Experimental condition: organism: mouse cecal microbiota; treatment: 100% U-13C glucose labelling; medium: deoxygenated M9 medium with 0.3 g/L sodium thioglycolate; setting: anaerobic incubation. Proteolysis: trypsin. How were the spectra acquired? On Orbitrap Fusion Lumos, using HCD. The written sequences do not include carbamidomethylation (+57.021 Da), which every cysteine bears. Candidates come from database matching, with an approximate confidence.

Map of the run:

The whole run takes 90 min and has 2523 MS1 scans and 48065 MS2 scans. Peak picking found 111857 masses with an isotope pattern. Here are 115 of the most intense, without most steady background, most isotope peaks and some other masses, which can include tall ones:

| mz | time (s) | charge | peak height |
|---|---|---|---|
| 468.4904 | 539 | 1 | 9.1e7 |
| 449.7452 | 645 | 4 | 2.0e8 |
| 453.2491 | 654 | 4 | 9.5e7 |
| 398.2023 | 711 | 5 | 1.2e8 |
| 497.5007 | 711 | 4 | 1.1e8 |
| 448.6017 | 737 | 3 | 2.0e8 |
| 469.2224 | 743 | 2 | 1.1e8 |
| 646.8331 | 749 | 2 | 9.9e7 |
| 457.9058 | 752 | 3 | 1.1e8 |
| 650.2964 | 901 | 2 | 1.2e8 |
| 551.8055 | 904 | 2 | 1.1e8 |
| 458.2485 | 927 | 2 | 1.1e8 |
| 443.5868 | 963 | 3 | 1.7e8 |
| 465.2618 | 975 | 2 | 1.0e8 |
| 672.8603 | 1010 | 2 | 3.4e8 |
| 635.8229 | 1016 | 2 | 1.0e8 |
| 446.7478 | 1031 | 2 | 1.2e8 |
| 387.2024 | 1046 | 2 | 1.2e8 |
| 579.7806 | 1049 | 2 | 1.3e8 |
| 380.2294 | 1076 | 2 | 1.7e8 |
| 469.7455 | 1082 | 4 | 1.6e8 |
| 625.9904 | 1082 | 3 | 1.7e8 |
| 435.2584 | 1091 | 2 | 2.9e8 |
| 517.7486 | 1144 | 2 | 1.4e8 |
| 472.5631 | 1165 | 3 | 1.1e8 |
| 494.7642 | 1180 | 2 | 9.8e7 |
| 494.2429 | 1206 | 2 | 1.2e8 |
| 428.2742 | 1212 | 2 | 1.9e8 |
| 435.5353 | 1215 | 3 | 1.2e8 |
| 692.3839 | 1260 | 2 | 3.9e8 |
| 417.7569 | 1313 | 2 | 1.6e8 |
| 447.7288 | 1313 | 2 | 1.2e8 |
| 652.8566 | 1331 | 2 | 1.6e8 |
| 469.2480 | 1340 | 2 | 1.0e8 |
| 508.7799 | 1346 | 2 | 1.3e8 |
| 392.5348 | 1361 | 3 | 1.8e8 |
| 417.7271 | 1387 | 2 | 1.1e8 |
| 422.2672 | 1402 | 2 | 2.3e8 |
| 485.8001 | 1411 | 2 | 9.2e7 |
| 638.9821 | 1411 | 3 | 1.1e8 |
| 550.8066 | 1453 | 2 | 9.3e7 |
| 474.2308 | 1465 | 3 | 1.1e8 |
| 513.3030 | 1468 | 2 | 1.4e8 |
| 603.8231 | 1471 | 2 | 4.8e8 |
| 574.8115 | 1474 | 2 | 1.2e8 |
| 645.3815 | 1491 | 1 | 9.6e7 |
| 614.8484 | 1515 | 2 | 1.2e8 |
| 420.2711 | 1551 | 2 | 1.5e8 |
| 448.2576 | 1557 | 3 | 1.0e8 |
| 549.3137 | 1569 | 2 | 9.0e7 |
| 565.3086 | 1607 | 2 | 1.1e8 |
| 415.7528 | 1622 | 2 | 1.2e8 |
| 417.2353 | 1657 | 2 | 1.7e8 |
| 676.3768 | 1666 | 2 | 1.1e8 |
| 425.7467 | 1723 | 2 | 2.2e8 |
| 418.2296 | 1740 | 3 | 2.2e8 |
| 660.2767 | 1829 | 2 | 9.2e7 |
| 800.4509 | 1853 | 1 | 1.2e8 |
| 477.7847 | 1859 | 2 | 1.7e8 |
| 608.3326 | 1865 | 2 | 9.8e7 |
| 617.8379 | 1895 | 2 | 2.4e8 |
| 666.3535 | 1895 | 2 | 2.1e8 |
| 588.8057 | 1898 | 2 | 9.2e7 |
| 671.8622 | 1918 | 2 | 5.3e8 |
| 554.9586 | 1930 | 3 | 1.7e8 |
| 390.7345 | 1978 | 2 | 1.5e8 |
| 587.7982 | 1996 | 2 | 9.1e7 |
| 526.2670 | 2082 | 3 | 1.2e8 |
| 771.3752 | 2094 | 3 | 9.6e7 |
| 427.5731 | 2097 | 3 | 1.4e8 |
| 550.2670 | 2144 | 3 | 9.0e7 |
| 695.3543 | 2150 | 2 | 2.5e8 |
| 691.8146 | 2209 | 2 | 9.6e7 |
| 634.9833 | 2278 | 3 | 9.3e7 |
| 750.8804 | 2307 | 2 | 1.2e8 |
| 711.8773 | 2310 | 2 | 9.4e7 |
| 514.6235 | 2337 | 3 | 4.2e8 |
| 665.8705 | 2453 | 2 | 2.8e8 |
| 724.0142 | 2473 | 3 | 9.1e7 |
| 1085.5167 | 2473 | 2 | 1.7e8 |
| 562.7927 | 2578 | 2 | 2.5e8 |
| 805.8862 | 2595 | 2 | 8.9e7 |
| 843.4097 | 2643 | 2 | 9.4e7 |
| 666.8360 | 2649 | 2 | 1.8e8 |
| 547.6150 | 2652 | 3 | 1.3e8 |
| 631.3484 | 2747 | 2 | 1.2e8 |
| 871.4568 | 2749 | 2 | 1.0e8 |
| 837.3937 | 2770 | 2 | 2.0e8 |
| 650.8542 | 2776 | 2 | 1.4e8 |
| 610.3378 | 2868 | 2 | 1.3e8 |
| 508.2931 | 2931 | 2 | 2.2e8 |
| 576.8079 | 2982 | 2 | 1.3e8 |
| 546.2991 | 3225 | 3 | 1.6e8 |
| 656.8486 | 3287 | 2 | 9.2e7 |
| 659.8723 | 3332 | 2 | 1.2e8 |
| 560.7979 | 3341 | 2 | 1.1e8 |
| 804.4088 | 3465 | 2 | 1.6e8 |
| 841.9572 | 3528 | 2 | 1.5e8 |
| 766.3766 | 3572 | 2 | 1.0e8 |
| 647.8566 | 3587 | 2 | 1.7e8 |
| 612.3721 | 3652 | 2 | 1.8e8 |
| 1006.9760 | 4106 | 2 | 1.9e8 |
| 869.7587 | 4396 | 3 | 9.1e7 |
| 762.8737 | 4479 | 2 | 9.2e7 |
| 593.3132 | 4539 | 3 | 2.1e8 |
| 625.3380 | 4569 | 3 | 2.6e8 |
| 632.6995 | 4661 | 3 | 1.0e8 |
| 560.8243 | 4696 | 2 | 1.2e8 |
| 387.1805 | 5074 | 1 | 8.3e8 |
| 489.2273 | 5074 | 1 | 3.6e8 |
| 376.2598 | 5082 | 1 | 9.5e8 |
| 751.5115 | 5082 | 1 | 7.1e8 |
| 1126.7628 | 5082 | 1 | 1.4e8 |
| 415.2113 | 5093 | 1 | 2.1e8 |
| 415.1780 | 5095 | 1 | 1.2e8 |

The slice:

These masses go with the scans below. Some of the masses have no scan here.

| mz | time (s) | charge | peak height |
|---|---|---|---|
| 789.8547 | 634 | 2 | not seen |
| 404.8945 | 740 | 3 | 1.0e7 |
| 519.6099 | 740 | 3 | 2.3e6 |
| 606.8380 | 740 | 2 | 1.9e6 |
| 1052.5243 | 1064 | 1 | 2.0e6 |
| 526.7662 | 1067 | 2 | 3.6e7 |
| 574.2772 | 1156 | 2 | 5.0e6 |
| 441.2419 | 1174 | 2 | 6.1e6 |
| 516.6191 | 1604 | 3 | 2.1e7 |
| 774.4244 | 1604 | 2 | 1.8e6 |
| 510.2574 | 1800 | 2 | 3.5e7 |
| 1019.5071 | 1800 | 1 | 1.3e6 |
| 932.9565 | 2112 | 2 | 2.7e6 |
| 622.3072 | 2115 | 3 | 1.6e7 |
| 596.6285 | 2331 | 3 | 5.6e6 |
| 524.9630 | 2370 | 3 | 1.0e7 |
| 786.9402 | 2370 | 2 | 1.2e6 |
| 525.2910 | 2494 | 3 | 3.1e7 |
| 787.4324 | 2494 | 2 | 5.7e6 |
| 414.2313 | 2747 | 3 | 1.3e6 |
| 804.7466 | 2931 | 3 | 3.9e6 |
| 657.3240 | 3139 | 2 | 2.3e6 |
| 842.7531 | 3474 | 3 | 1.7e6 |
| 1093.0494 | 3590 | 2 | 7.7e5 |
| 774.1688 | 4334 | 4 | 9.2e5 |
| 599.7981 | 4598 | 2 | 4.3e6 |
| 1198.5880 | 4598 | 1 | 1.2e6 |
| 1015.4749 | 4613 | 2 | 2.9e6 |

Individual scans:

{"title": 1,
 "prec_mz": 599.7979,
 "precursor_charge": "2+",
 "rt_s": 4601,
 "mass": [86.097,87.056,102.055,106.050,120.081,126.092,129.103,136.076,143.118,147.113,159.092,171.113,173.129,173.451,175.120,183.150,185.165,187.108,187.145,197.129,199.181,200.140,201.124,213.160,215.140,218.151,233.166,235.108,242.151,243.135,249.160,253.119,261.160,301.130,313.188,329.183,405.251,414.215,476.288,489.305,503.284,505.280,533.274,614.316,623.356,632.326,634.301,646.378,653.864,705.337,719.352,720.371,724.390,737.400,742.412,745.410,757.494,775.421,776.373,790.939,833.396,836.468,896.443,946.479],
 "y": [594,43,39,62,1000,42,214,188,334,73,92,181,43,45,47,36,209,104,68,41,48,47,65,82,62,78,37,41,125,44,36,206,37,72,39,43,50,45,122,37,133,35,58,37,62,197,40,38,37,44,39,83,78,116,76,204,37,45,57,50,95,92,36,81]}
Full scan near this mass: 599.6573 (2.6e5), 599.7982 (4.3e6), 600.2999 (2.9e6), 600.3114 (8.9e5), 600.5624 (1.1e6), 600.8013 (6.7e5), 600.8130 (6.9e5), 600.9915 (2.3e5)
Top candidate: AVAAGYWNLFS
Confidence: almost certain
Peak assignments: imm L/I at 86.097 | imm N at 87.056 | y1 at 106.050 | imm F at 120.081 | imm Y at 136.076 | a2 at 143.118 | imm W at 159.092 | b2 at 171.113 | LF-CO internal at 233.166 | y2-H2O at 235.108 | b3 at 242.151 | y2 at 253.119 | LF internal at 261.160 | WN internal at 301.130 | b4 at 313.188 | WNL internal at 414.215 | a6 at 505.280 | b6 at 533.274 | b7 at 719.352 | b8 at 833.396 | b9 at 946.479

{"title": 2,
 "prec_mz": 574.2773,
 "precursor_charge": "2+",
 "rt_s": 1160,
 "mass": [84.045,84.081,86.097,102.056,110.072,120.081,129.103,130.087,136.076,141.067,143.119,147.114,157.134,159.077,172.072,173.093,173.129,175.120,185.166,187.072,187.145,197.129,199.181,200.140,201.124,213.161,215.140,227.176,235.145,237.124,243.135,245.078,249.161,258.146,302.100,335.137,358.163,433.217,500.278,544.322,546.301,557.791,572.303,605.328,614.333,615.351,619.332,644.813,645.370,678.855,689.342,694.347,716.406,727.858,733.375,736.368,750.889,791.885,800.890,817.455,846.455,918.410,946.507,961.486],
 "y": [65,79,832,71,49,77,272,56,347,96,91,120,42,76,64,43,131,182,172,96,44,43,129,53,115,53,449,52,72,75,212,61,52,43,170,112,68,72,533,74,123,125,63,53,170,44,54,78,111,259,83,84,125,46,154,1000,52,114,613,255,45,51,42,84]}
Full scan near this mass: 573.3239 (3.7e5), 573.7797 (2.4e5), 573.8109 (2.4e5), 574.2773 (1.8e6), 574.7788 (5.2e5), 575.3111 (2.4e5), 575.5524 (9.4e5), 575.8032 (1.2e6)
Top candidate: ADDLNTELEK
Confidence: almost certain
Peak assignments: imm E-H2O at 84.045 | imm K-NH3 at 84.081 | imm L/I at 86.097 | imm E at 102.056 | y1-H2O at 129.103 | y1-NH3 at 130.087 | y1 at 147.114 | a2 at 159.077 | b2 at 187.072 | y2-H2O at 258.146 | b3 at 302.100 | y4-H2O at 500.278 | y5 at 619.332 | y6 at 733.375 | y7 at 846.455 | y8 at 961.486

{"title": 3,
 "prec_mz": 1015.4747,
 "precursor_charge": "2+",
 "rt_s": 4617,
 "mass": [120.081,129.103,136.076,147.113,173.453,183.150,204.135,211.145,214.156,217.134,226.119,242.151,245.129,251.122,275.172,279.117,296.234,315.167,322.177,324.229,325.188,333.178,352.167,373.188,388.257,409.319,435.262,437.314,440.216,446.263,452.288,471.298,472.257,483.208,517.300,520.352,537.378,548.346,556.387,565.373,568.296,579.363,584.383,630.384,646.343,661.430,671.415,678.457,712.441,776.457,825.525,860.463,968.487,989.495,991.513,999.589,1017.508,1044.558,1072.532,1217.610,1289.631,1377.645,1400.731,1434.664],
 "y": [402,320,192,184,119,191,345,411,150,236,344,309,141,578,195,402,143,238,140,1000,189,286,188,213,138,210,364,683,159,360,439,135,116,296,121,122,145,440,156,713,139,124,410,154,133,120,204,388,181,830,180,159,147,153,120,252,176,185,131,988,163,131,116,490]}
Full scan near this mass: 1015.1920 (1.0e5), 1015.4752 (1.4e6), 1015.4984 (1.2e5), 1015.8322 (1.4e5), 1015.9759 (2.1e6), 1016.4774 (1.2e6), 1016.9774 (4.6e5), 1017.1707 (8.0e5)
Top candidate: MFFGIGCPEMTLEEIGAK
Confidence: almost certain
Peak assignments: imm F at 120.081 | y1-H2O at 129.103 | y1 at 147.113 | IGA internal at 242.151 | a2 at 251.122 | y3 at 275.172 | b2 at 279.117 | FFG internal at 352.167 | y4 at 388.257 | b4 at 483.208 | y5 at 517.300 | y6 at 646.343 | y9 at 991.513 | y11 at 1217.610 | y12 at 1377.645 | y13 at 1434.664

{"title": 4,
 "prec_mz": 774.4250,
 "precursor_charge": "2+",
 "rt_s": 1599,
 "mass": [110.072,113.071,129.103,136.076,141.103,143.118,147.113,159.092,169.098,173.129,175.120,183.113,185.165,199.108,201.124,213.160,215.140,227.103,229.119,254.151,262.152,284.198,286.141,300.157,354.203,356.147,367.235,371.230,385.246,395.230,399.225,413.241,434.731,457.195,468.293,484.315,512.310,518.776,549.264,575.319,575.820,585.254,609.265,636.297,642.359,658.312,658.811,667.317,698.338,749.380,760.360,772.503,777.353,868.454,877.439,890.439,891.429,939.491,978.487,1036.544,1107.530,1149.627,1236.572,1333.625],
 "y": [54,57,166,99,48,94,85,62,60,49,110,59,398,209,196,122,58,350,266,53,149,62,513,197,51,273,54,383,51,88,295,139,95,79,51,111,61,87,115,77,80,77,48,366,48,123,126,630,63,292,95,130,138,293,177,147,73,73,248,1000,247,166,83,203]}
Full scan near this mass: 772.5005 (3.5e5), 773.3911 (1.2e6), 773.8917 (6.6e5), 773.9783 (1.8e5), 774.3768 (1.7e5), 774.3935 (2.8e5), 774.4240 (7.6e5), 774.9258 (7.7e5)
Top candidate: VEGILPAPESSHAIK
Confidence: almost certain
Peak assignments: imm H at 110.072 | y1-H2O at 129.103 | y1 at 147.113 | a2 at 201.124 | b2 at 229.119 | GIL internal at 284.198 | b3 at 286.141 | EGI internal at 300.157 | a4 at 371.230 | b4 at 399.225 | EGIL internal at 413.241 | y8++ at 434.731 | y4 at 468.293 | a5 at 484.315 | b5 at 512.310 | y10++ at 518.776 | y11++ at 575.319 | y11++ isotope at 575.820 | PESSHA internal at 609.265 | y6 at 642.359 | y8 at 868.454 | y9 at 939.491 | y10 at 1036.544 | y11 at 1149.627
Apparently also in the isolation window: VIPEETQLSSAESR (2+, m/z 773.39): y1 at 175.120 | b2 at 213.160 | y2 at 262.152 | y5 at 549.264 | y6 at 636.297 | y7 at 749.380 | y8 at 877.439 | y9 at 978.487 | y10 at 1107.530 | y11 at 1236.572 | y12 at 1333.625

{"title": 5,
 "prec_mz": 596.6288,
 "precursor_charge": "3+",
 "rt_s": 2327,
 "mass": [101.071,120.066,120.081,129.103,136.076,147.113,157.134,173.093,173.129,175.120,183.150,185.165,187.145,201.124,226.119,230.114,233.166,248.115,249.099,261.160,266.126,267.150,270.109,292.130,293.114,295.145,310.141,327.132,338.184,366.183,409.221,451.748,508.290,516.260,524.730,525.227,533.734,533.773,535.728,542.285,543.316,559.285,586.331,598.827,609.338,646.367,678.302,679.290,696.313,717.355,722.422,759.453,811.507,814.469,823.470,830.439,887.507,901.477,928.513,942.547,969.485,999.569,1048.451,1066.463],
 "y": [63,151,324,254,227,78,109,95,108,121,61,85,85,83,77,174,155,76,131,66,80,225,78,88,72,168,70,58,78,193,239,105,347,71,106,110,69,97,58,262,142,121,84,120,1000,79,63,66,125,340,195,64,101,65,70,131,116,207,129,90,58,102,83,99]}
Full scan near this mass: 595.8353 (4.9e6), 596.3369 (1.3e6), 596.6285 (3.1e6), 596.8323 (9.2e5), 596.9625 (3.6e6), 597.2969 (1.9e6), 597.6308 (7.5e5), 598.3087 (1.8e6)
Top candidate: no reliable match

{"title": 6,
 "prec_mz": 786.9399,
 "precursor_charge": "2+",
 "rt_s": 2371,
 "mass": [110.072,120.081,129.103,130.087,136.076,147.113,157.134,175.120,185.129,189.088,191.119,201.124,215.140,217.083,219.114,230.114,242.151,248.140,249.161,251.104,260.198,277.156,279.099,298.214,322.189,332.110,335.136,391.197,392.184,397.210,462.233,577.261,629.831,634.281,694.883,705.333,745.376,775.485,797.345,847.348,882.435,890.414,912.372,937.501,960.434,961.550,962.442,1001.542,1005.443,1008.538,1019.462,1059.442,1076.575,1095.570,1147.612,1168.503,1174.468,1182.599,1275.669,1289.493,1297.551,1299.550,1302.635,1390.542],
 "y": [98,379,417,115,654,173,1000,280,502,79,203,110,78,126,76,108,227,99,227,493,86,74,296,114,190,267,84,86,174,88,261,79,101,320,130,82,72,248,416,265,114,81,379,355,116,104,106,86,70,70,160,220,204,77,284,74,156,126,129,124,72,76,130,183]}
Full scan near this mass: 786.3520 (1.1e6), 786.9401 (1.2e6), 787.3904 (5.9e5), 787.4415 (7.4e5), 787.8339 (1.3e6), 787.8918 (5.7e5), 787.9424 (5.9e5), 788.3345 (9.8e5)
Top candidate: ALLQADADYRPVLK
Confidence: almost certain
Peak assignments: y1-H2O at 129.103 | y1-NH3 at 130.087 | imm Y at 136.076 | y1 at 147.113 | a2 at 157.134 | b2 at 185.129 | y2 at 260.198 | b3 at 298.214 | y11-NH3++ at 629.831 | y12++ at 694.883 | y6 at 775.485 | y8 at 961.550 | y9 at 1076.575 | y10 at 1147.612 | y11 at 1275.669

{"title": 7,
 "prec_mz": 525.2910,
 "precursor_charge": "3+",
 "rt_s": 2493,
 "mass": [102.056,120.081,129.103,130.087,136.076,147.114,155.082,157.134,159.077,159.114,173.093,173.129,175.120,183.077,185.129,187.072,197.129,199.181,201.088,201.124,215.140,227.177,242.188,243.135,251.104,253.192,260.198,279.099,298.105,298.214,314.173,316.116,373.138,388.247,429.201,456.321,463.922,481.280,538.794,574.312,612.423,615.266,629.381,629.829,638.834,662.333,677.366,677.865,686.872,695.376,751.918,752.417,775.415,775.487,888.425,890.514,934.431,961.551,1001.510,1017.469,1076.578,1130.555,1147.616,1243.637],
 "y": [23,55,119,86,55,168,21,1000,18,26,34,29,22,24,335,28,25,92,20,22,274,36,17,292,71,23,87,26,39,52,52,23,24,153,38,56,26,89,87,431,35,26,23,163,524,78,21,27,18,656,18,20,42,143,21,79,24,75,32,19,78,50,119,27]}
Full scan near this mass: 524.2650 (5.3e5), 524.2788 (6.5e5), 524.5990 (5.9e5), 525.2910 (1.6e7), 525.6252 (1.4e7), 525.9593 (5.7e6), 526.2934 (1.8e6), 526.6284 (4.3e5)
Compared with scan 6, this peptide measures about 0.99 Da heavier. Recurring here: scan 6's b2, b3, y1, y2, y6, y8, y9 and y10. Shifted by that mass, divided by the ion's charge: scan 6's y12++ to 695.376.
Top candidate: ALLQ(deam)ADADYRPVLK
Confidence: almost certain
Peak assignments: y1-H2O at 129.103 | y1-NH3 at 130.087 | imm Y at 136.076 | y1 at 147.114 | a2 at 157.134 | AD-CO internal at 159.077 | Q(deam)A-CO internal at 173.093 | b2 at 185.129 | AD internal at 187.072 | PV internal at 197.129 | LL-CO internal at 199.181 | Q(deam)A internal at 201.088 | LQ(deam)-CO internal at 215.140 | LL internal at 227.177 | y2-H2O at 242.188 | LQ(deam) internal at 243.135 | DY-CO internal at 251.104 | y2 at 260.198 | DY internal at 279.099 | b3 at 298.214 | LQ(deam)A internal at 314.173 | Q(deam)AD internal at 316.116 | ADAD internal at 373.138 | y6++ at 388.247 | LQ(deam)AD internal at 429.201 | y4 at 456.321 | y12+++ at 463.922 | y8++ at 481.280 | y9++ at 538.794 | y10++ at 574.312 | y5 at 612.423 | y11-H2O++ at 629.829 | y11++ at 638.834 | y12++ at 695.376 | y13++ at 751.918 | y13++ isotope at 752.417 | y6 at 775.487 | y7 at 890.514 | y8 at 961.551 | y9 at 1076.578 | y10 at 1147.616

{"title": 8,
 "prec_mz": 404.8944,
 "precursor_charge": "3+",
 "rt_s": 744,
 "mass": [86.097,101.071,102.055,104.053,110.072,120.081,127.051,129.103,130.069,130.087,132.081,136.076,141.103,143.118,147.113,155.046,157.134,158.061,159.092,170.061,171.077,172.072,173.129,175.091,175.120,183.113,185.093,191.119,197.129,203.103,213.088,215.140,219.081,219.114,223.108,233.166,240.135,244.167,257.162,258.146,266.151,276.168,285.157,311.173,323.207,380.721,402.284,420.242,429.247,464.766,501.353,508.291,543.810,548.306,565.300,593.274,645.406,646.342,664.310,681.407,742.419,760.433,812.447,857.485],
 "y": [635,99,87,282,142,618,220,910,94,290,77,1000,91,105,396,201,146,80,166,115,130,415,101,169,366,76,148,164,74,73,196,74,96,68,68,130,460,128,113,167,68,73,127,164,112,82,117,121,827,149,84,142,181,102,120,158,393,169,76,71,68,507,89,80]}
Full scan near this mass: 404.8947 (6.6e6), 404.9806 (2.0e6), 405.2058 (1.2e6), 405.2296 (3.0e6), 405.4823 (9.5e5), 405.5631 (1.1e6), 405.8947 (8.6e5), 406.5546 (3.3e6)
Top candidate: GNLAPDGSVVKR
Confidence: almost certain
Peak assignments: imm L/I at 86.097 | b2-NH3 at 155.046 | b2 at 172.072 | y1 at 175.120 | a3 at 257.162 | b3 at 285.157 | y6++ at 323.207 | y7++ at 380.721 | y3 at 402.284 | y8-H2O++ at 420.242 | y8++ at 429.247 | y9++ at 464.766 | y4 at 501.353 | y6 at 645.406 | y7-H2O at 742.419 | y7 at 760.433 | y8 at 857.485

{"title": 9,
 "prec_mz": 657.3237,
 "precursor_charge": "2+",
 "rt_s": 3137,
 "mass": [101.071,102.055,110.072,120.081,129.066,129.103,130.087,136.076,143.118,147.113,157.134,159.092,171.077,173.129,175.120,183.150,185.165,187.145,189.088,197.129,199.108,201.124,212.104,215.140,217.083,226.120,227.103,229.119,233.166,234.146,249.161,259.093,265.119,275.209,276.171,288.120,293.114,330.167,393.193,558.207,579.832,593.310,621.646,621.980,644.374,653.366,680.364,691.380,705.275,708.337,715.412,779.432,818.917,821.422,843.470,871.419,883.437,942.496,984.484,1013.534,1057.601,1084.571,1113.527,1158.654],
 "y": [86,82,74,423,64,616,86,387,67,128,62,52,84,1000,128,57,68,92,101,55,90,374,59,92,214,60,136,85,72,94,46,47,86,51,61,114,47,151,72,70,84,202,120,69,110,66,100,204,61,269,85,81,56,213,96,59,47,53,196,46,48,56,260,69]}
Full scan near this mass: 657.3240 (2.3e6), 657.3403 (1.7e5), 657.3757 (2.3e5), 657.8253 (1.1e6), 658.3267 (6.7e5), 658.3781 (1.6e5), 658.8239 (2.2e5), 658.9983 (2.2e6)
Top candidate: TVEYLDSIMSR
Confidence: almost certain
Peak assignments: imm E at 102.055 | imm Y at 136.076 | a2 at 173.129 | y1 at 175.120 | b2 at 201.124 | b3 at 330.167 | y3 at 393.193 | y5 at 593.310 | y6 at 708.337 | y7 at 821.422 | y8 at 984.484 | y9 at 1113.527

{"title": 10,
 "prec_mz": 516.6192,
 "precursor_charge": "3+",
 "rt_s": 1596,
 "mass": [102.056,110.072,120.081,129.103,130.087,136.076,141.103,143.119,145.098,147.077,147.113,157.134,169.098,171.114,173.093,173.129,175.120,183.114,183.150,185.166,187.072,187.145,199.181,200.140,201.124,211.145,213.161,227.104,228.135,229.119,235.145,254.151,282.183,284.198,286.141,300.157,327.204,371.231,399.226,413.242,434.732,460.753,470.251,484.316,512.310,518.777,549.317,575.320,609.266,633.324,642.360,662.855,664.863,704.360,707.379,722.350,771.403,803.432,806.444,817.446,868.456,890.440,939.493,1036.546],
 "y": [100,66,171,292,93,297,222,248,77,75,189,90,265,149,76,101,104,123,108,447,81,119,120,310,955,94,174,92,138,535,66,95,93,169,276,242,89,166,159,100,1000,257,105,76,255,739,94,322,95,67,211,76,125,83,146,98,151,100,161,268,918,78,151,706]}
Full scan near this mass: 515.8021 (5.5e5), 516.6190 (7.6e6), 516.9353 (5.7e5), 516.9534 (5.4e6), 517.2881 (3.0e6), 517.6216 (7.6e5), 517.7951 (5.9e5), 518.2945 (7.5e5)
The same neutral mass as scan 4, in a different charge state and at about the same time. Recurring here: that scan's y1, y6, y8, y8++, y9, y10, y10++ and y11++.
Top candidate: VEGILPAPESSHAIK
Confidence: almost certain
Peak assignments: imm E at 102.056 | imm H at 110.072 | y1-H2O at 129.103 | y1-NH3 at 130.087 | PA-CO internal at 141.103 | GI-CO internal at 143.119 | y1 at 147.113 | PA internal at 169.098 | GI internal at 171.114 | LP-CO internal at 183.150 | EG internal at 187.072 | a2 at 201.124 | LP internal at 211.145 | PE internal at 227.104 | b2 at 229.119 | LPA internal at 282.183 | GIL internal at 284.198 | b3 at 286.141 | EGI internal at 300.157 | a4 at 371.231 | b4 at 399.226 | EGIL internal at 413.242 | y8++ at 434.732 | y9++ at 470.251 | a5 at 484.316 | b5 at 512.310 | y10++ at 518.777 | y11++ at 575.320 | PESSHA internal at 609.266 | y6 at 642.360 | y7 at 771.403 | y8 at 868.456 | y9 at 939.493 | y10 at 1036.546

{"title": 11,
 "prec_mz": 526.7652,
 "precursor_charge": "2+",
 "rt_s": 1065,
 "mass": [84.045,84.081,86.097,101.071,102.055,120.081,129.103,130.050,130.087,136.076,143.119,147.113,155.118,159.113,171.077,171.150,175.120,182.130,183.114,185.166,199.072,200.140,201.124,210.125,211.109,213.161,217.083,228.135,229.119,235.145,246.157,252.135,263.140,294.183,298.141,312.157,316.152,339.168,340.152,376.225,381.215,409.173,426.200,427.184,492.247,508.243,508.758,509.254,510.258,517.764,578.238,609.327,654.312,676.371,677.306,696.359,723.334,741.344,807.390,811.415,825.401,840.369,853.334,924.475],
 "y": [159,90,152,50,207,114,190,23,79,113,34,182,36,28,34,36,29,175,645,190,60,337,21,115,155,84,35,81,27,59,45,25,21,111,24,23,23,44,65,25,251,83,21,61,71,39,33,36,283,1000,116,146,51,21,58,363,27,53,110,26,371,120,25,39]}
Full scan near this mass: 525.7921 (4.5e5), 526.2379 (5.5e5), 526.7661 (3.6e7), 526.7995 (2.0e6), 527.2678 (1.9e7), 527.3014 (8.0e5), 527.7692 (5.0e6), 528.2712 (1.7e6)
Top candidate: QVESVESFK
Confidence: almost certain
Peak assignments: imm E-H2O at 84.045 | imm K-NH3 at 84.081 | a1 at 101.071 | imm E at 102.055 | imm F at 120.081 | y1-H2O at 129.103 | y1-NH3 at 130.087 | y1 at 147.113 | ES-H2O internal at 199.072 | a2 at 200.140 | VE-CO internal at 201.124 | b2-H2O at 210.125 | b2-NH3 at 211.109 | ES internal at 217.083 | b2 at 228.135 | VE internal at 229.119 | y2 at 294.183 | VES-H2O internal at 298.141 | VES internal at 316.152 | b3-H2O at 339.168 | b3-NH3 at 340.152 | y3 at 381.215 | b4-H2O at 426.200 | b4-NH3 at 427.184 | y4-H2O at 492.247 | y4 at 510.258 | precursor-H2O++ at 517.764 | y5 at 609.327 | b6-H2O at 654.312 | y6 at 696.359 | b7-H2O at 741.344 | y7-H2O at 807.390 | y7 at 825.401 | y8 at 924.475

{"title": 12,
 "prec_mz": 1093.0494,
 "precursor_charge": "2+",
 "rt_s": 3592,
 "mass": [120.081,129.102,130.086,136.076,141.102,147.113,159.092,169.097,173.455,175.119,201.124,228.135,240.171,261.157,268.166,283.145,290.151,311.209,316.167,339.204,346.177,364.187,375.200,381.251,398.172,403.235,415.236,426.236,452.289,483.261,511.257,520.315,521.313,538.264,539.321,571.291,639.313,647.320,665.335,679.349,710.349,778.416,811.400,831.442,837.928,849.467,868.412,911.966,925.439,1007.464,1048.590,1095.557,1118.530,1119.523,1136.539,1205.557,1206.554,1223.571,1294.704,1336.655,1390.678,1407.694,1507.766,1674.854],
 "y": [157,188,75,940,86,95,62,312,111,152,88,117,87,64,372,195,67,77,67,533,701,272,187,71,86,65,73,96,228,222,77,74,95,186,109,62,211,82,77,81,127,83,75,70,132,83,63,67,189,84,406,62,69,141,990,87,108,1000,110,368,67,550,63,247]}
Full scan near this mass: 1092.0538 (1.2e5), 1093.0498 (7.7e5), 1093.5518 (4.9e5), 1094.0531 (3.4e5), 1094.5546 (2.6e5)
Top candidate: LSYFPAVAISPNGGTATYGGNK
Confidence: almost certain
Peak assignments: imm F at 120.081 | y1-H2O at 129.102 | y1-NH3 at 130.086 | imm Y at 136.076 | PA-CO internal at 141.102 | y1 at 147.113 | PA internal at 169.097 | b2 at 201.124 | y2 at 261.157 | PAV internal at 268.166 | FPA internal at 316.167 | PAVA internal at 339.204 | b3-H2O at 346.177 | b3 at 364.187 | y4 at 375.200 | SYF internal at 398.172 | FPAV internal at 415.236 | PAVAI internal at 452.289 | a4 at 483.261 | b4 at 511.257 | y5 at 538.264 | PAVAIS internal at 539.321 | y6 at 639.313 | b6 at 679.349 | y7 at 710.349 | b7 at 778.416 | y8 at 811.400 | b8-H2O at 831.442 | y18++ at 837.928 | y9 at 868.412 | y10 at 925.439 | y12-H2O at 1118.530 | y12 at 1136.539 | y13-H2O at 1205.557 | y13-NH3 at 1206.554 | y13 at 1223.571 | y14 at 1336.655 | y15 at 1407.694 | y18 at 1674.854

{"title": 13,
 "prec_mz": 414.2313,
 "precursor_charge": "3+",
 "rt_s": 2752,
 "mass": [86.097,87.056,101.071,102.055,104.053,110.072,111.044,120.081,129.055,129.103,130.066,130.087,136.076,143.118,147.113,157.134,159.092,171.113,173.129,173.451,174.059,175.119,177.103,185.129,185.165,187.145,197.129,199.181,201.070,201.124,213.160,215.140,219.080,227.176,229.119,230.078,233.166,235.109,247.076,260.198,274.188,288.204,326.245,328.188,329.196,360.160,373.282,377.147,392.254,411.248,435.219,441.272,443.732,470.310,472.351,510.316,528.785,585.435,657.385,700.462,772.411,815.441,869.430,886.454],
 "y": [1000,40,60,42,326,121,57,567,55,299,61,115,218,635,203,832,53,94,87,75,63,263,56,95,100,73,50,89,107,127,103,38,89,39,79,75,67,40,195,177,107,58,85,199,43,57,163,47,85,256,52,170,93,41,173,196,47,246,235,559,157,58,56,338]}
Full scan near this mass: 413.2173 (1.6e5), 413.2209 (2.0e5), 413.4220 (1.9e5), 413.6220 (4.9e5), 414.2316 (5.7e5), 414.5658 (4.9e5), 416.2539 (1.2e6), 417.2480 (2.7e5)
Top candidate: AIGINDFVHVR
Confidence: almost certain
Peak assignments: imm L/I at 86.097 | imm N at 87.056 | imm H at 110.072 | imm F at 120.081 | IG-CO internal at 143.118 | a2 at 157.134 | IG internal at 171.113 | y1 at 175.119 | b2 at 185.129 | ND internal at 230.078 | y2 at 274.188 | y5++ at 329.196 | NDF internal at 377.147 | y3 at 411.248 | y7-NH3++ at 435.219 | y7++ at 443.732 | y4 at 510.316 | y9++ at 528.785 | y5 at 657.385 | y6 at 772.411 | y7-NH3 at 869.430 | y7 at 886.454

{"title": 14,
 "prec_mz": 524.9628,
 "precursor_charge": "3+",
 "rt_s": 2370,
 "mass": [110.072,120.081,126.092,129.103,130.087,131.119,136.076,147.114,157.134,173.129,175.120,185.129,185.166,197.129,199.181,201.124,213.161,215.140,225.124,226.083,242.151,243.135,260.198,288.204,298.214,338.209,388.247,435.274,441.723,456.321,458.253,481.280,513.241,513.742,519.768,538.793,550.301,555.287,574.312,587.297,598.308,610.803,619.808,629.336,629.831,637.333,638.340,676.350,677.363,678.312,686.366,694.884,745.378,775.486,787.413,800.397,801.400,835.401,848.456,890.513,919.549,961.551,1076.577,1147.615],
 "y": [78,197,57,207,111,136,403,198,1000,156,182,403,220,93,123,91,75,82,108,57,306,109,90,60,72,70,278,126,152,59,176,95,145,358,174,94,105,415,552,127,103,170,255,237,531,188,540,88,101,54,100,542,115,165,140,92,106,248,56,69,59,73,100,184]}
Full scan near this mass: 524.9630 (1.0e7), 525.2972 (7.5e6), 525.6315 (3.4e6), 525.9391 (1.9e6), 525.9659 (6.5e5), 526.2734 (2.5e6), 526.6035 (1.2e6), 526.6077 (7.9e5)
Same neutral mass as scan 6, at another charge and at about the same time. Recurring here: scan 6's b3, y1, y2, y6, y8, y9, y10 and y12++.
Top candidate: ALLQADADYRPVLK
Confidence: almost certain
Peak assignments: y1-H2O at 129.103 | y1-NH3 at 130.087 | imm Y at 136.076 | y1 at 147.114 | a2 at 157.134 | b2 at 185.129 | VL-CO internal at 185.166 | PV internal at 197.129 | VL internal at 213.161 | LQ internal at 242.151 | y2 at 260.198 | b3 at 298.214 | y6++ at 388.247 | y4 at 456.321 | y8++ at 481.280 | y9++ at 538.793 | y10++ at 574.312 | y11-H2O++ at 629.336 | y11-NH3++ at 629.831 | y11++ at 638.340 | y12-NH3++ at 686.366 | y12++ at 694.884 | y6 at 775.486 | y7 at 890.513 | y8 at 961.551 | y9 at 1076.577 | y10 at 1147.615

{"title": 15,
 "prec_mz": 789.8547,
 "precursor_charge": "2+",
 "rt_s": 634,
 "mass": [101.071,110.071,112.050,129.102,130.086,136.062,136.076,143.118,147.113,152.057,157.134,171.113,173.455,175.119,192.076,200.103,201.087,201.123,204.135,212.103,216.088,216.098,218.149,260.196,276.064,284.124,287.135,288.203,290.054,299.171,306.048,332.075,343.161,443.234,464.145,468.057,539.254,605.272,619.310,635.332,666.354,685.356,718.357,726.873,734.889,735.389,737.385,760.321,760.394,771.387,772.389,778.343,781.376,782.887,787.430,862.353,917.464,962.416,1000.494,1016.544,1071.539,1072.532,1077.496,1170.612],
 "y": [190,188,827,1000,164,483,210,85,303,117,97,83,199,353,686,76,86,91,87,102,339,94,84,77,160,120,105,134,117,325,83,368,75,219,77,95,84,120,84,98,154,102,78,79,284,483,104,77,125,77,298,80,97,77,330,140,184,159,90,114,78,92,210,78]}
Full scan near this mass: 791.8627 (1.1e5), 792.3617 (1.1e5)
Top candidate: KVYPNDPCPCGSGK
Confidence: more likely than not
Peak assignments: y1-H2O at 129.102 | y1-NH3 at 130.086 | imm Y at 136.076 | y1 at 147.113 | y2 at 204.135 | y6 at 605.272 | y8 at 862.353

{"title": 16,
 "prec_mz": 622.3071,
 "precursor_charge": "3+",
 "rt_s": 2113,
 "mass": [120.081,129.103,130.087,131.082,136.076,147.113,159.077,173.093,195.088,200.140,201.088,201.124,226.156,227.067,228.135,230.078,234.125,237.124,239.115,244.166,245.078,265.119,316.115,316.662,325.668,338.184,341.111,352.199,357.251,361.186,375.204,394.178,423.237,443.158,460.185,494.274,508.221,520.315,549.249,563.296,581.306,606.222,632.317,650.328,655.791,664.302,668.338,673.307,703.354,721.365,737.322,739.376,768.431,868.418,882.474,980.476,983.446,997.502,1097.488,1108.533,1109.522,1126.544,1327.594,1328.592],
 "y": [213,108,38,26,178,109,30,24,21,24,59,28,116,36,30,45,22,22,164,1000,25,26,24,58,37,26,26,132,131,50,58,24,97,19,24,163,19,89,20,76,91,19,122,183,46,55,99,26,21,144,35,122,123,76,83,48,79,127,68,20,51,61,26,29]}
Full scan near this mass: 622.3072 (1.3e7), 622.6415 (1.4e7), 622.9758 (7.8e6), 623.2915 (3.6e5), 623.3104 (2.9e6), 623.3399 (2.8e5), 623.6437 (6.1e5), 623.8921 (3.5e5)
Top candidate: THIAASSAEDNFTYIPK
Confidence: almost certain
Peak assignments: imm F at 120.081 | y1-H2O at 129.103 | y1-NH3 at 130.087 | AS-CO internal at 131.082 | imm Y at 136.076 | y1 at 147.113 | AS internal at 159.077 | AE-CO internal at 173.093 | AE internal at 201.088 | y2-H2O at 226.156 | ED-H2O internal at 227.067 | DN internal at 230.078 | TY-CO internal at 237.124 | b2 at 239.115 | y2 at 244.166 | ED internal at 245.078 | TY internal at 265.119 | AED internal at 316.115 | b7-H2O++ at 325.668 | b3 at 352.199 | y3 at 357.251 | b8-H2O++ at 361.186 | b4 at 423.237 | b5 at 494.274 | y4 at 520.315 | b11++ at 549.249 | b6-H2O at 563.296 | b6 at 581.306 | b7-H2O at 650.328 | b13-H2O++ at 664.302 | b7 at 668.338 | b13++ at 673.307 | b8-H2O at 721.365 | b8 at 739.376 | y6 at 768.431 | b9 at 868.418 | y7 at 882.474 | y8-NH3 at 980.476 | b10 at 983.446 | y8 at 997.502 | b11 at 1097.488 | y9-H2O at 1108.533 | y9-NH3 at 1109.522 | y9 at 1126.544 | b13-H2O at 1327.594 | b13-H2O isotope at 1328.592

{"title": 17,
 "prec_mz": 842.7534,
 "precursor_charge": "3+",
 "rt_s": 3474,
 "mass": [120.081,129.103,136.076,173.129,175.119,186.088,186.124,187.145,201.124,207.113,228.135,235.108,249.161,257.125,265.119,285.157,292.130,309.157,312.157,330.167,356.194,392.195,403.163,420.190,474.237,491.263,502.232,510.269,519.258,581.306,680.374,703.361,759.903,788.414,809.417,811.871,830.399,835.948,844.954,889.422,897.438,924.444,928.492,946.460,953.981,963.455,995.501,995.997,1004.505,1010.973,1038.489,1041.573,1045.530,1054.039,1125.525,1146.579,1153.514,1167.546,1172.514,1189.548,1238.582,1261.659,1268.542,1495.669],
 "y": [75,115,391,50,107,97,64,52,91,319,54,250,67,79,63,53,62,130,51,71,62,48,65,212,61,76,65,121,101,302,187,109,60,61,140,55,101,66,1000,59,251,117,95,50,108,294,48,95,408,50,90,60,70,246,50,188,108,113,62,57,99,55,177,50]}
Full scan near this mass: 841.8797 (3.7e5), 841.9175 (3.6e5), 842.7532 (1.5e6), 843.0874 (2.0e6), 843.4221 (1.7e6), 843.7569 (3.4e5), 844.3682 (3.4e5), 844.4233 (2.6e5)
Top candidate: YAGQVTIGKLNIDDNDEVASTFR
Confidence: almost certain
Peak assignments: imm F at 120.081 | imm Y at 136.076 | VT-CO internal at 173.129 | y1 at 175.119 | GQ internal at 186.088 | GK internal at 186.124 | VT internal at 201.124 | a2 at 207.113 | QV internal at 228.135 | b2 at 235.108 | AGQ internal at 257.125 | GQV internal at 285.157 | b3 at 292.130 | AGQV internal at 356.194 | a4 at 392.195 | b4-NH3 at 403.163 | b4 at 420.190 | a5 at 491.263 | b5-NH3 at 502.232 | y4 at 510.269 | b5 at 519.258 | y5 at 581.306 | y6 at 680.374 | y7 at 809.417 | y16++ at 897.438 | y8 at 924.444 | y17++ at 953.981 | y18-H2O++ at 995.501 | y18-NH3++ at 995.997 | y18++ at 1004.505 | y9 at 1038.489 | y19-NH3++ at 1045.530 | y19++ at 1054.039 | y21++ at 1146.579 | y10 at 1153.514 | y11 at 1268.542 | y13 at 1495.669

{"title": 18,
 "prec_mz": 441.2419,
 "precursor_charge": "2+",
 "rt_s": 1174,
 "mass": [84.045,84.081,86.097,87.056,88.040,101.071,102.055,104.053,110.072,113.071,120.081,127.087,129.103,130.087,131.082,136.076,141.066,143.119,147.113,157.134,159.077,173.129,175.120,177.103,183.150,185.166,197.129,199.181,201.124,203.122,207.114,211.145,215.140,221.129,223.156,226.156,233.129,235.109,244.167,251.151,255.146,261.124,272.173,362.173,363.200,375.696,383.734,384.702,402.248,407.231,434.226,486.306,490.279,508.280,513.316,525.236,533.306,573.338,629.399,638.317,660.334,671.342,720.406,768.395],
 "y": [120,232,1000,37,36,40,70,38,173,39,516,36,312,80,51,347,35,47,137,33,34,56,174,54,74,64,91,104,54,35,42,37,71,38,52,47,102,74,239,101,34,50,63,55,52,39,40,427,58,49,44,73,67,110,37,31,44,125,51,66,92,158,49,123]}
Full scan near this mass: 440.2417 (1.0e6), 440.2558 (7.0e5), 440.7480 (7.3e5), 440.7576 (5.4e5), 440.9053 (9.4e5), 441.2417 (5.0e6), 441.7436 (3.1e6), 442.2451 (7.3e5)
Top candidate: LPYTYPK
Confidence: almost certain
Peak assignments: imm K-NH3 at 84.081 | imm L/I at 86.097 | y1-H2O at 129.103 | y1-NH3 at 130.087 | imm Y at 136.076 | y1 at 147.113 | a2 at 183.150 | b2 at 211.145 | y2-H2O at 226.156 | PY-CO internal at 233.129 | y2 at 244.167 | PY internal at 261.124 | PYT internal at 362.173 | y6-H2O++ at 375.696 | y6++ at 384.702 | y3 at 407.231 | y4 at 508.280 | PYTY internal at 525.236 | b5 at 638.317 | y5 at 671.342 | y6 at 768.395

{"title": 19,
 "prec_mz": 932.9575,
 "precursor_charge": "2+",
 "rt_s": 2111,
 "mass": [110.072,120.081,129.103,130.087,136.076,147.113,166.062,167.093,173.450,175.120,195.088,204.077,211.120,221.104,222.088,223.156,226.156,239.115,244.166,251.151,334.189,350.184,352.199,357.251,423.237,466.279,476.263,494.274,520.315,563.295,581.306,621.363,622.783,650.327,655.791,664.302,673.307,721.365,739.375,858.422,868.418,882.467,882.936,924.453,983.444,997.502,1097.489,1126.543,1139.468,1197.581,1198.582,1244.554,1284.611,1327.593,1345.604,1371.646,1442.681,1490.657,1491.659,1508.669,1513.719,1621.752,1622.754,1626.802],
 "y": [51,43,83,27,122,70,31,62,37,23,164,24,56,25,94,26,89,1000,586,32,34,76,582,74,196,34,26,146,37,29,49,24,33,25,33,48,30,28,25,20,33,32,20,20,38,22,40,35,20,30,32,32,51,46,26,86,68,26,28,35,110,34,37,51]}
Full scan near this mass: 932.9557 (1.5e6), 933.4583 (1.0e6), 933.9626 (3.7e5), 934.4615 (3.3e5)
Same neutral mass as scan 16, at another charge and at about the same time. The peaks in common include that scan's b13++, y1, y2, y3, y4, y7, y8 and y9.
Top candidate: THIAASSAEDNFTYIPK
Confidence: almost certain
Peak assignments: imm H at 110.072 | imm F at 120.081 | y1-H2O at 129.103 | y1-NH3 at 130.087 | imm Y at 136.076 | y1 at 147.113 | a2 at 211.120 | b2-H2O at 221.104 | HI-CO internal at 223.156 | y2-H2O at 226.156 | b2 at 239.115 | y2 at 244.166 | HI internal at 251.151 | b3-H2O at 334.189 | b3 at 352.199 | y3 at 357.251 | b4 at 423.237 | a5 at 466.279 | b5-H2O at 476.263 | b5 at 494.274 | y4 at 520.315 | b6-H2O at 563.295 | b6 at 581.306 | y5 at 621.363 | b12++ at 622.783 | b7-H2O at 650.327 | b13-H2O++ at 664.302 | b13++ at 673.307 | b8-H2O at 721.365 | b8 at 739.375 | b9 at 868.418 | y7 at 882.467 | precursor-NH3++ at 924.453 | b10 at 983.444 | y8 at 997.502 | b11 at 1097.489 | y9 at 1126.543 | y10 at 1197.581 | y10 isotope at 1198.582 | b12 at 1244.554 | y11 at 1284.611 | b13-H2O at 1327.593 | b13 at 1345.604 | y12 at 1371.646 | y13 at 1442.681 | b14-H2O at 1490.657 | b14-H2O isotope at 1491.659 | b14 at 1508.669 | y14 at 1513.719 | b15 at 1621.752 | b15 isotope at 1622.754 | y15 at 1626.802

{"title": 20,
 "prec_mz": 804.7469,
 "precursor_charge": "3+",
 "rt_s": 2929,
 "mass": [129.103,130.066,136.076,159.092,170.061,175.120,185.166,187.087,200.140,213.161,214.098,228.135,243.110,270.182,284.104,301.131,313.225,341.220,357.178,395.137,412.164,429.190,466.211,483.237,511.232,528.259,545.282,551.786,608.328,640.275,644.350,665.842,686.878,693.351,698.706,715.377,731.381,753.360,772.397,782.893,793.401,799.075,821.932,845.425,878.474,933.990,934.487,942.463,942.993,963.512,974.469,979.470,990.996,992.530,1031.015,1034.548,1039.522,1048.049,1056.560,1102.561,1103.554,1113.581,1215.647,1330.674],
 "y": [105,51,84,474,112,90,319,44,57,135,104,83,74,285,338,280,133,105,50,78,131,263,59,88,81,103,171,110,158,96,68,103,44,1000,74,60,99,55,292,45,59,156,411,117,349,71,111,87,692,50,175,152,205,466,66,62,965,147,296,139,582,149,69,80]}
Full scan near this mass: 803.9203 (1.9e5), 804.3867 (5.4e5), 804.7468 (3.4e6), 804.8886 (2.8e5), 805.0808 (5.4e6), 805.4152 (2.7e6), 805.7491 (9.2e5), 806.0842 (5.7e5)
Top candidate: WNQVEIVNVDIKENSVGNGAAR
Confidence: almost certain
Peak assignments: imm W at 159.092 | y1 at 175.120 | IV-CO internal at 185.166 | QV-CO internal at 200.140 | IV internal at 213.161 | QV internal at 228.135 | NQ internal at 243.110 | b2-NH3 at 284.104 | b2 at 301.131 | QVE internal at 357.178 | b3-NH3 at 412.164 | b3 at 429.190 | b4-NH3 at 511.232 | b4 at 528.259 | y6 at 545.282 | y11++ at 551.786 | y12++ at 608.328 | b5-NH3 at 640.275 | y7 at 644.350 | y13++ at 665.842 | y14++ at 715.377 | y8 at 731.381 | b6-NH3 at 753.360 | y15++ at 772.397 | precursor-NH3+++ at 799.075 | y16++ at 821.932 | y9 at 845.425 | y17++ at 878.474 | y18-H2O++ at 933.990 | b16++ at 934.487 | y18++ at 942.993 | y10 at 974.469 | y19++ at 992.530 | b19-H2O++ at 1039.522 | y20-NH3++ at 1048.049 | y20++ at 1056.560 | y11 at 1102.561 | y21++ at 1113.581 | y12 at 1215.647 | y13 at 1330.674

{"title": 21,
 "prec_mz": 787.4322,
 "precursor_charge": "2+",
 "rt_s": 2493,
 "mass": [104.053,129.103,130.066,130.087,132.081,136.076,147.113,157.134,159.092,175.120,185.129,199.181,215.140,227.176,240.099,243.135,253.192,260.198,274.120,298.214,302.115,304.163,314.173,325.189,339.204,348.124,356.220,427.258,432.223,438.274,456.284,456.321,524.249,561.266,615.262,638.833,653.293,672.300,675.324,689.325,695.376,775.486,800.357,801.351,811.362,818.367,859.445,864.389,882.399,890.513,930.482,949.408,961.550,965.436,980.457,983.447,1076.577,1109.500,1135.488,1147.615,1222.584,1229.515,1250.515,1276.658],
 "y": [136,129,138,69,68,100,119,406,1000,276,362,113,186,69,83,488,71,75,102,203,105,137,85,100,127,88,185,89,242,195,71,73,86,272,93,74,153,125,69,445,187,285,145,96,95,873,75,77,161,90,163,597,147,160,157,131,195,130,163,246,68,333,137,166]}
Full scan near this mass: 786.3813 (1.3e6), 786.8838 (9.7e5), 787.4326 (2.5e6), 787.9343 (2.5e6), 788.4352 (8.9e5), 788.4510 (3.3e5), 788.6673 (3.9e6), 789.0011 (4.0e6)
The same neutral mass as scan 7, in a different charge state and at about the same time. The peaks in common include scan 7's y4, y6, y7, y8, y9, y10, y11++ and y12++.
Top candidate: ALLQ(deam)ADADYRPVLK
Confidence: almost certain
Peak assignments: y1-H2O at 129.103 | y1-NH3 at 130.087 | imm Y at 136.076 | y1 at 147.113 | a2 at 157.134 | b2 at 185.129 | y2 at 260.198 | b3 at 298.214 | LQ(deam)A internal at 314.173 | LLQ(deam) internal at 356.220 | b4 at 427.258 | y4 at 456.321 | y11++ at 638.833 | y12++ at 695.376 | y6 at 775.486 | y7 at 890.513 | y8 at 961.550 | y9 at 1076.577 | y10 at 1147.615 | y11 at 1276.658

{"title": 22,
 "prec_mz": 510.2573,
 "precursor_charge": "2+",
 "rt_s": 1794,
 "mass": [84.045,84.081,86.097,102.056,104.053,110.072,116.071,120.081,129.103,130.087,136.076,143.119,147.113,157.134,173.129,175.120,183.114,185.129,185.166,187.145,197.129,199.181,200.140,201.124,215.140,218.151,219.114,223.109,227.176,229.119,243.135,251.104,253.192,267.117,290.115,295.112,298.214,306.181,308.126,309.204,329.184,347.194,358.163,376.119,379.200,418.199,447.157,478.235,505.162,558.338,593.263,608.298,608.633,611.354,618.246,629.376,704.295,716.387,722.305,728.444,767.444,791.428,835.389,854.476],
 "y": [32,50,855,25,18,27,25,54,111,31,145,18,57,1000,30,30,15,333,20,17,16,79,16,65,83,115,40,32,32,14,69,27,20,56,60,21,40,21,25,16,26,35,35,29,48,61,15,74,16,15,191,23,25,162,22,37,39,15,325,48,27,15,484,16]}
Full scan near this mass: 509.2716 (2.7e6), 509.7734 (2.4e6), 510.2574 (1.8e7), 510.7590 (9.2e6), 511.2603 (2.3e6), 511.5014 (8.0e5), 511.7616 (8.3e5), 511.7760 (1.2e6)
Top candidate: ALLEDMEAK
Confidence: almost certain
Peak assignments: imm E-H2O at 84.045 | imm K-NH3 at 84.081 | imm L/I at 86.097 | imm E at 102.056 | imm M at 104.053 | y1-H2O at 129.103 | y1-NH3 at 130.087 | y1 at 147.113 | a2 at 157.134 | b2 at 185.129 | LL-CO internal at 199.181 | y2-H2O at 200.140 | y2-NH3 at 201.124 | LE-CO internal at 215.140 | y2 at 218.151 | LL internal at 227.176 | LE internal at 243.135 | b3 at 298.214 | y3-H2O at 329.184 | y3 at 347.194 | LED internal at 358.163 | EDM internal at 376.119 | y7++ at 418.199 | DMEA internal at 447.157 | y4 at 478.235 | EDME internal at 505.162 | y5 at 593.263 | y6-H2O at 704.295 | y6 at 722.305 | y7 at 835.389

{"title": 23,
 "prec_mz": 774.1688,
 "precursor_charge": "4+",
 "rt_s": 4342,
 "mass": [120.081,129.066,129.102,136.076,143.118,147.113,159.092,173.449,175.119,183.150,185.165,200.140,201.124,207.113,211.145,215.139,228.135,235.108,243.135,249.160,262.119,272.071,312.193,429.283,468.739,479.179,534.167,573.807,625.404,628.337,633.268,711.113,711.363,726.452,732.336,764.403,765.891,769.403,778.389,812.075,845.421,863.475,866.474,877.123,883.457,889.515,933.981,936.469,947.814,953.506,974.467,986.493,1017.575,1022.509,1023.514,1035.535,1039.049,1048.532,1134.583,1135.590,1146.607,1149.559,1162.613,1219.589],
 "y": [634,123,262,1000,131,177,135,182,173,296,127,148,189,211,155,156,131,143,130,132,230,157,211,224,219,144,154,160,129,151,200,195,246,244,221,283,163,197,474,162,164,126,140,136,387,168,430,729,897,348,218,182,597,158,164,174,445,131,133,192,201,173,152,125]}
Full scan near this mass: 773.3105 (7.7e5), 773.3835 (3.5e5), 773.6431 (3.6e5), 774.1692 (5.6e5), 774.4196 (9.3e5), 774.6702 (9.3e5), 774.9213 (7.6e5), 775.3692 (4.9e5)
Top candidate: IREILTYQPITPIPNAHTSVEGIFMPR
Confidence: highly likely
Peak assignments: imm F at 120.081 | imm Y at 136.076 | y1 at 175.119 | PIT internal at 312.193 | b5 at 625.404 | b6 at 726.452 | y14++ at 778.389 | y16++ at 883.457 | b7 at 889.515 | y17++ at 933.981 | b8 at 1017.575 | y9 at 1035.535 | y19++ at 1039.049

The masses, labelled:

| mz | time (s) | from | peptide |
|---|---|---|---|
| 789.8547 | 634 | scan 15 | KVYPNDPCPCGSGK (uncertain) |
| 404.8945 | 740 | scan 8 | GNLAPDGSVVKR |
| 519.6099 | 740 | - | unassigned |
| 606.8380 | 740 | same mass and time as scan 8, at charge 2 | GNLAPDGSVVKR |
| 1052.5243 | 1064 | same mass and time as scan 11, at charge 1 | QVESVESFK |
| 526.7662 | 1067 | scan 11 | QVESVESFK |
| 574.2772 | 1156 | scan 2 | ADDLNTELEK |
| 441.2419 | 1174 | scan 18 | LPYTYPK |
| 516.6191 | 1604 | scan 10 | VEGILPAPESSHAIK |
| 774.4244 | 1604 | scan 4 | VEGILPAPESSHAIK |
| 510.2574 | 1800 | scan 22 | ALLEDMEAK |
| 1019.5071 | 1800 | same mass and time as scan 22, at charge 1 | ALLEDMEAK |
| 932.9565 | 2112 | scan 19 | THIAASSAEDNFTYIPK |
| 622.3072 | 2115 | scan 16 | THIAASSAEDNFTYIPK |
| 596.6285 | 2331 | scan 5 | unassigned |
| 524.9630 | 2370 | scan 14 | ALLQADADYRPVLK |
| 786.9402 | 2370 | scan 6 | ALLQADADYRPVLK |
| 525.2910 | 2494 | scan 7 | ALLQ(deam)ADADYRPVLK |
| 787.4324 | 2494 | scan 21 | ALLQ(deam)ADADYRPVLK |
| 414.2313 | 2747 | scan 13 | AIGINDFVHVR |
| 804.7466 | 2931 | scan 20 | WNQVEIVNVDIKENSVGNGAAR |
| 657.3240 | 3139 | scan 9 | TVEYLDSIMSR |
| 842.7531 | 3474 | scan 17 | YAGQVTIGKLNIDDNDEVASTFR |
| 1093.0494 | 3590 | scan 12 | LSYFPAVAISPNGGTATYGGNK |
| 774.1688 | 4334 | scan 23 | IREILTYQPITPIPNAHTSVEGIFMPR |
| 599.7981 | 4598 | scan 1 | AVAAGYWNLFS |
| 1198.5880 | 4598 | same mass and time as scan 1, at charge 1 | AVAAGYWNLFS |
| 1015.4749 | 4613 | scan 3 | MFFGIGCPEMTLEEIGAK |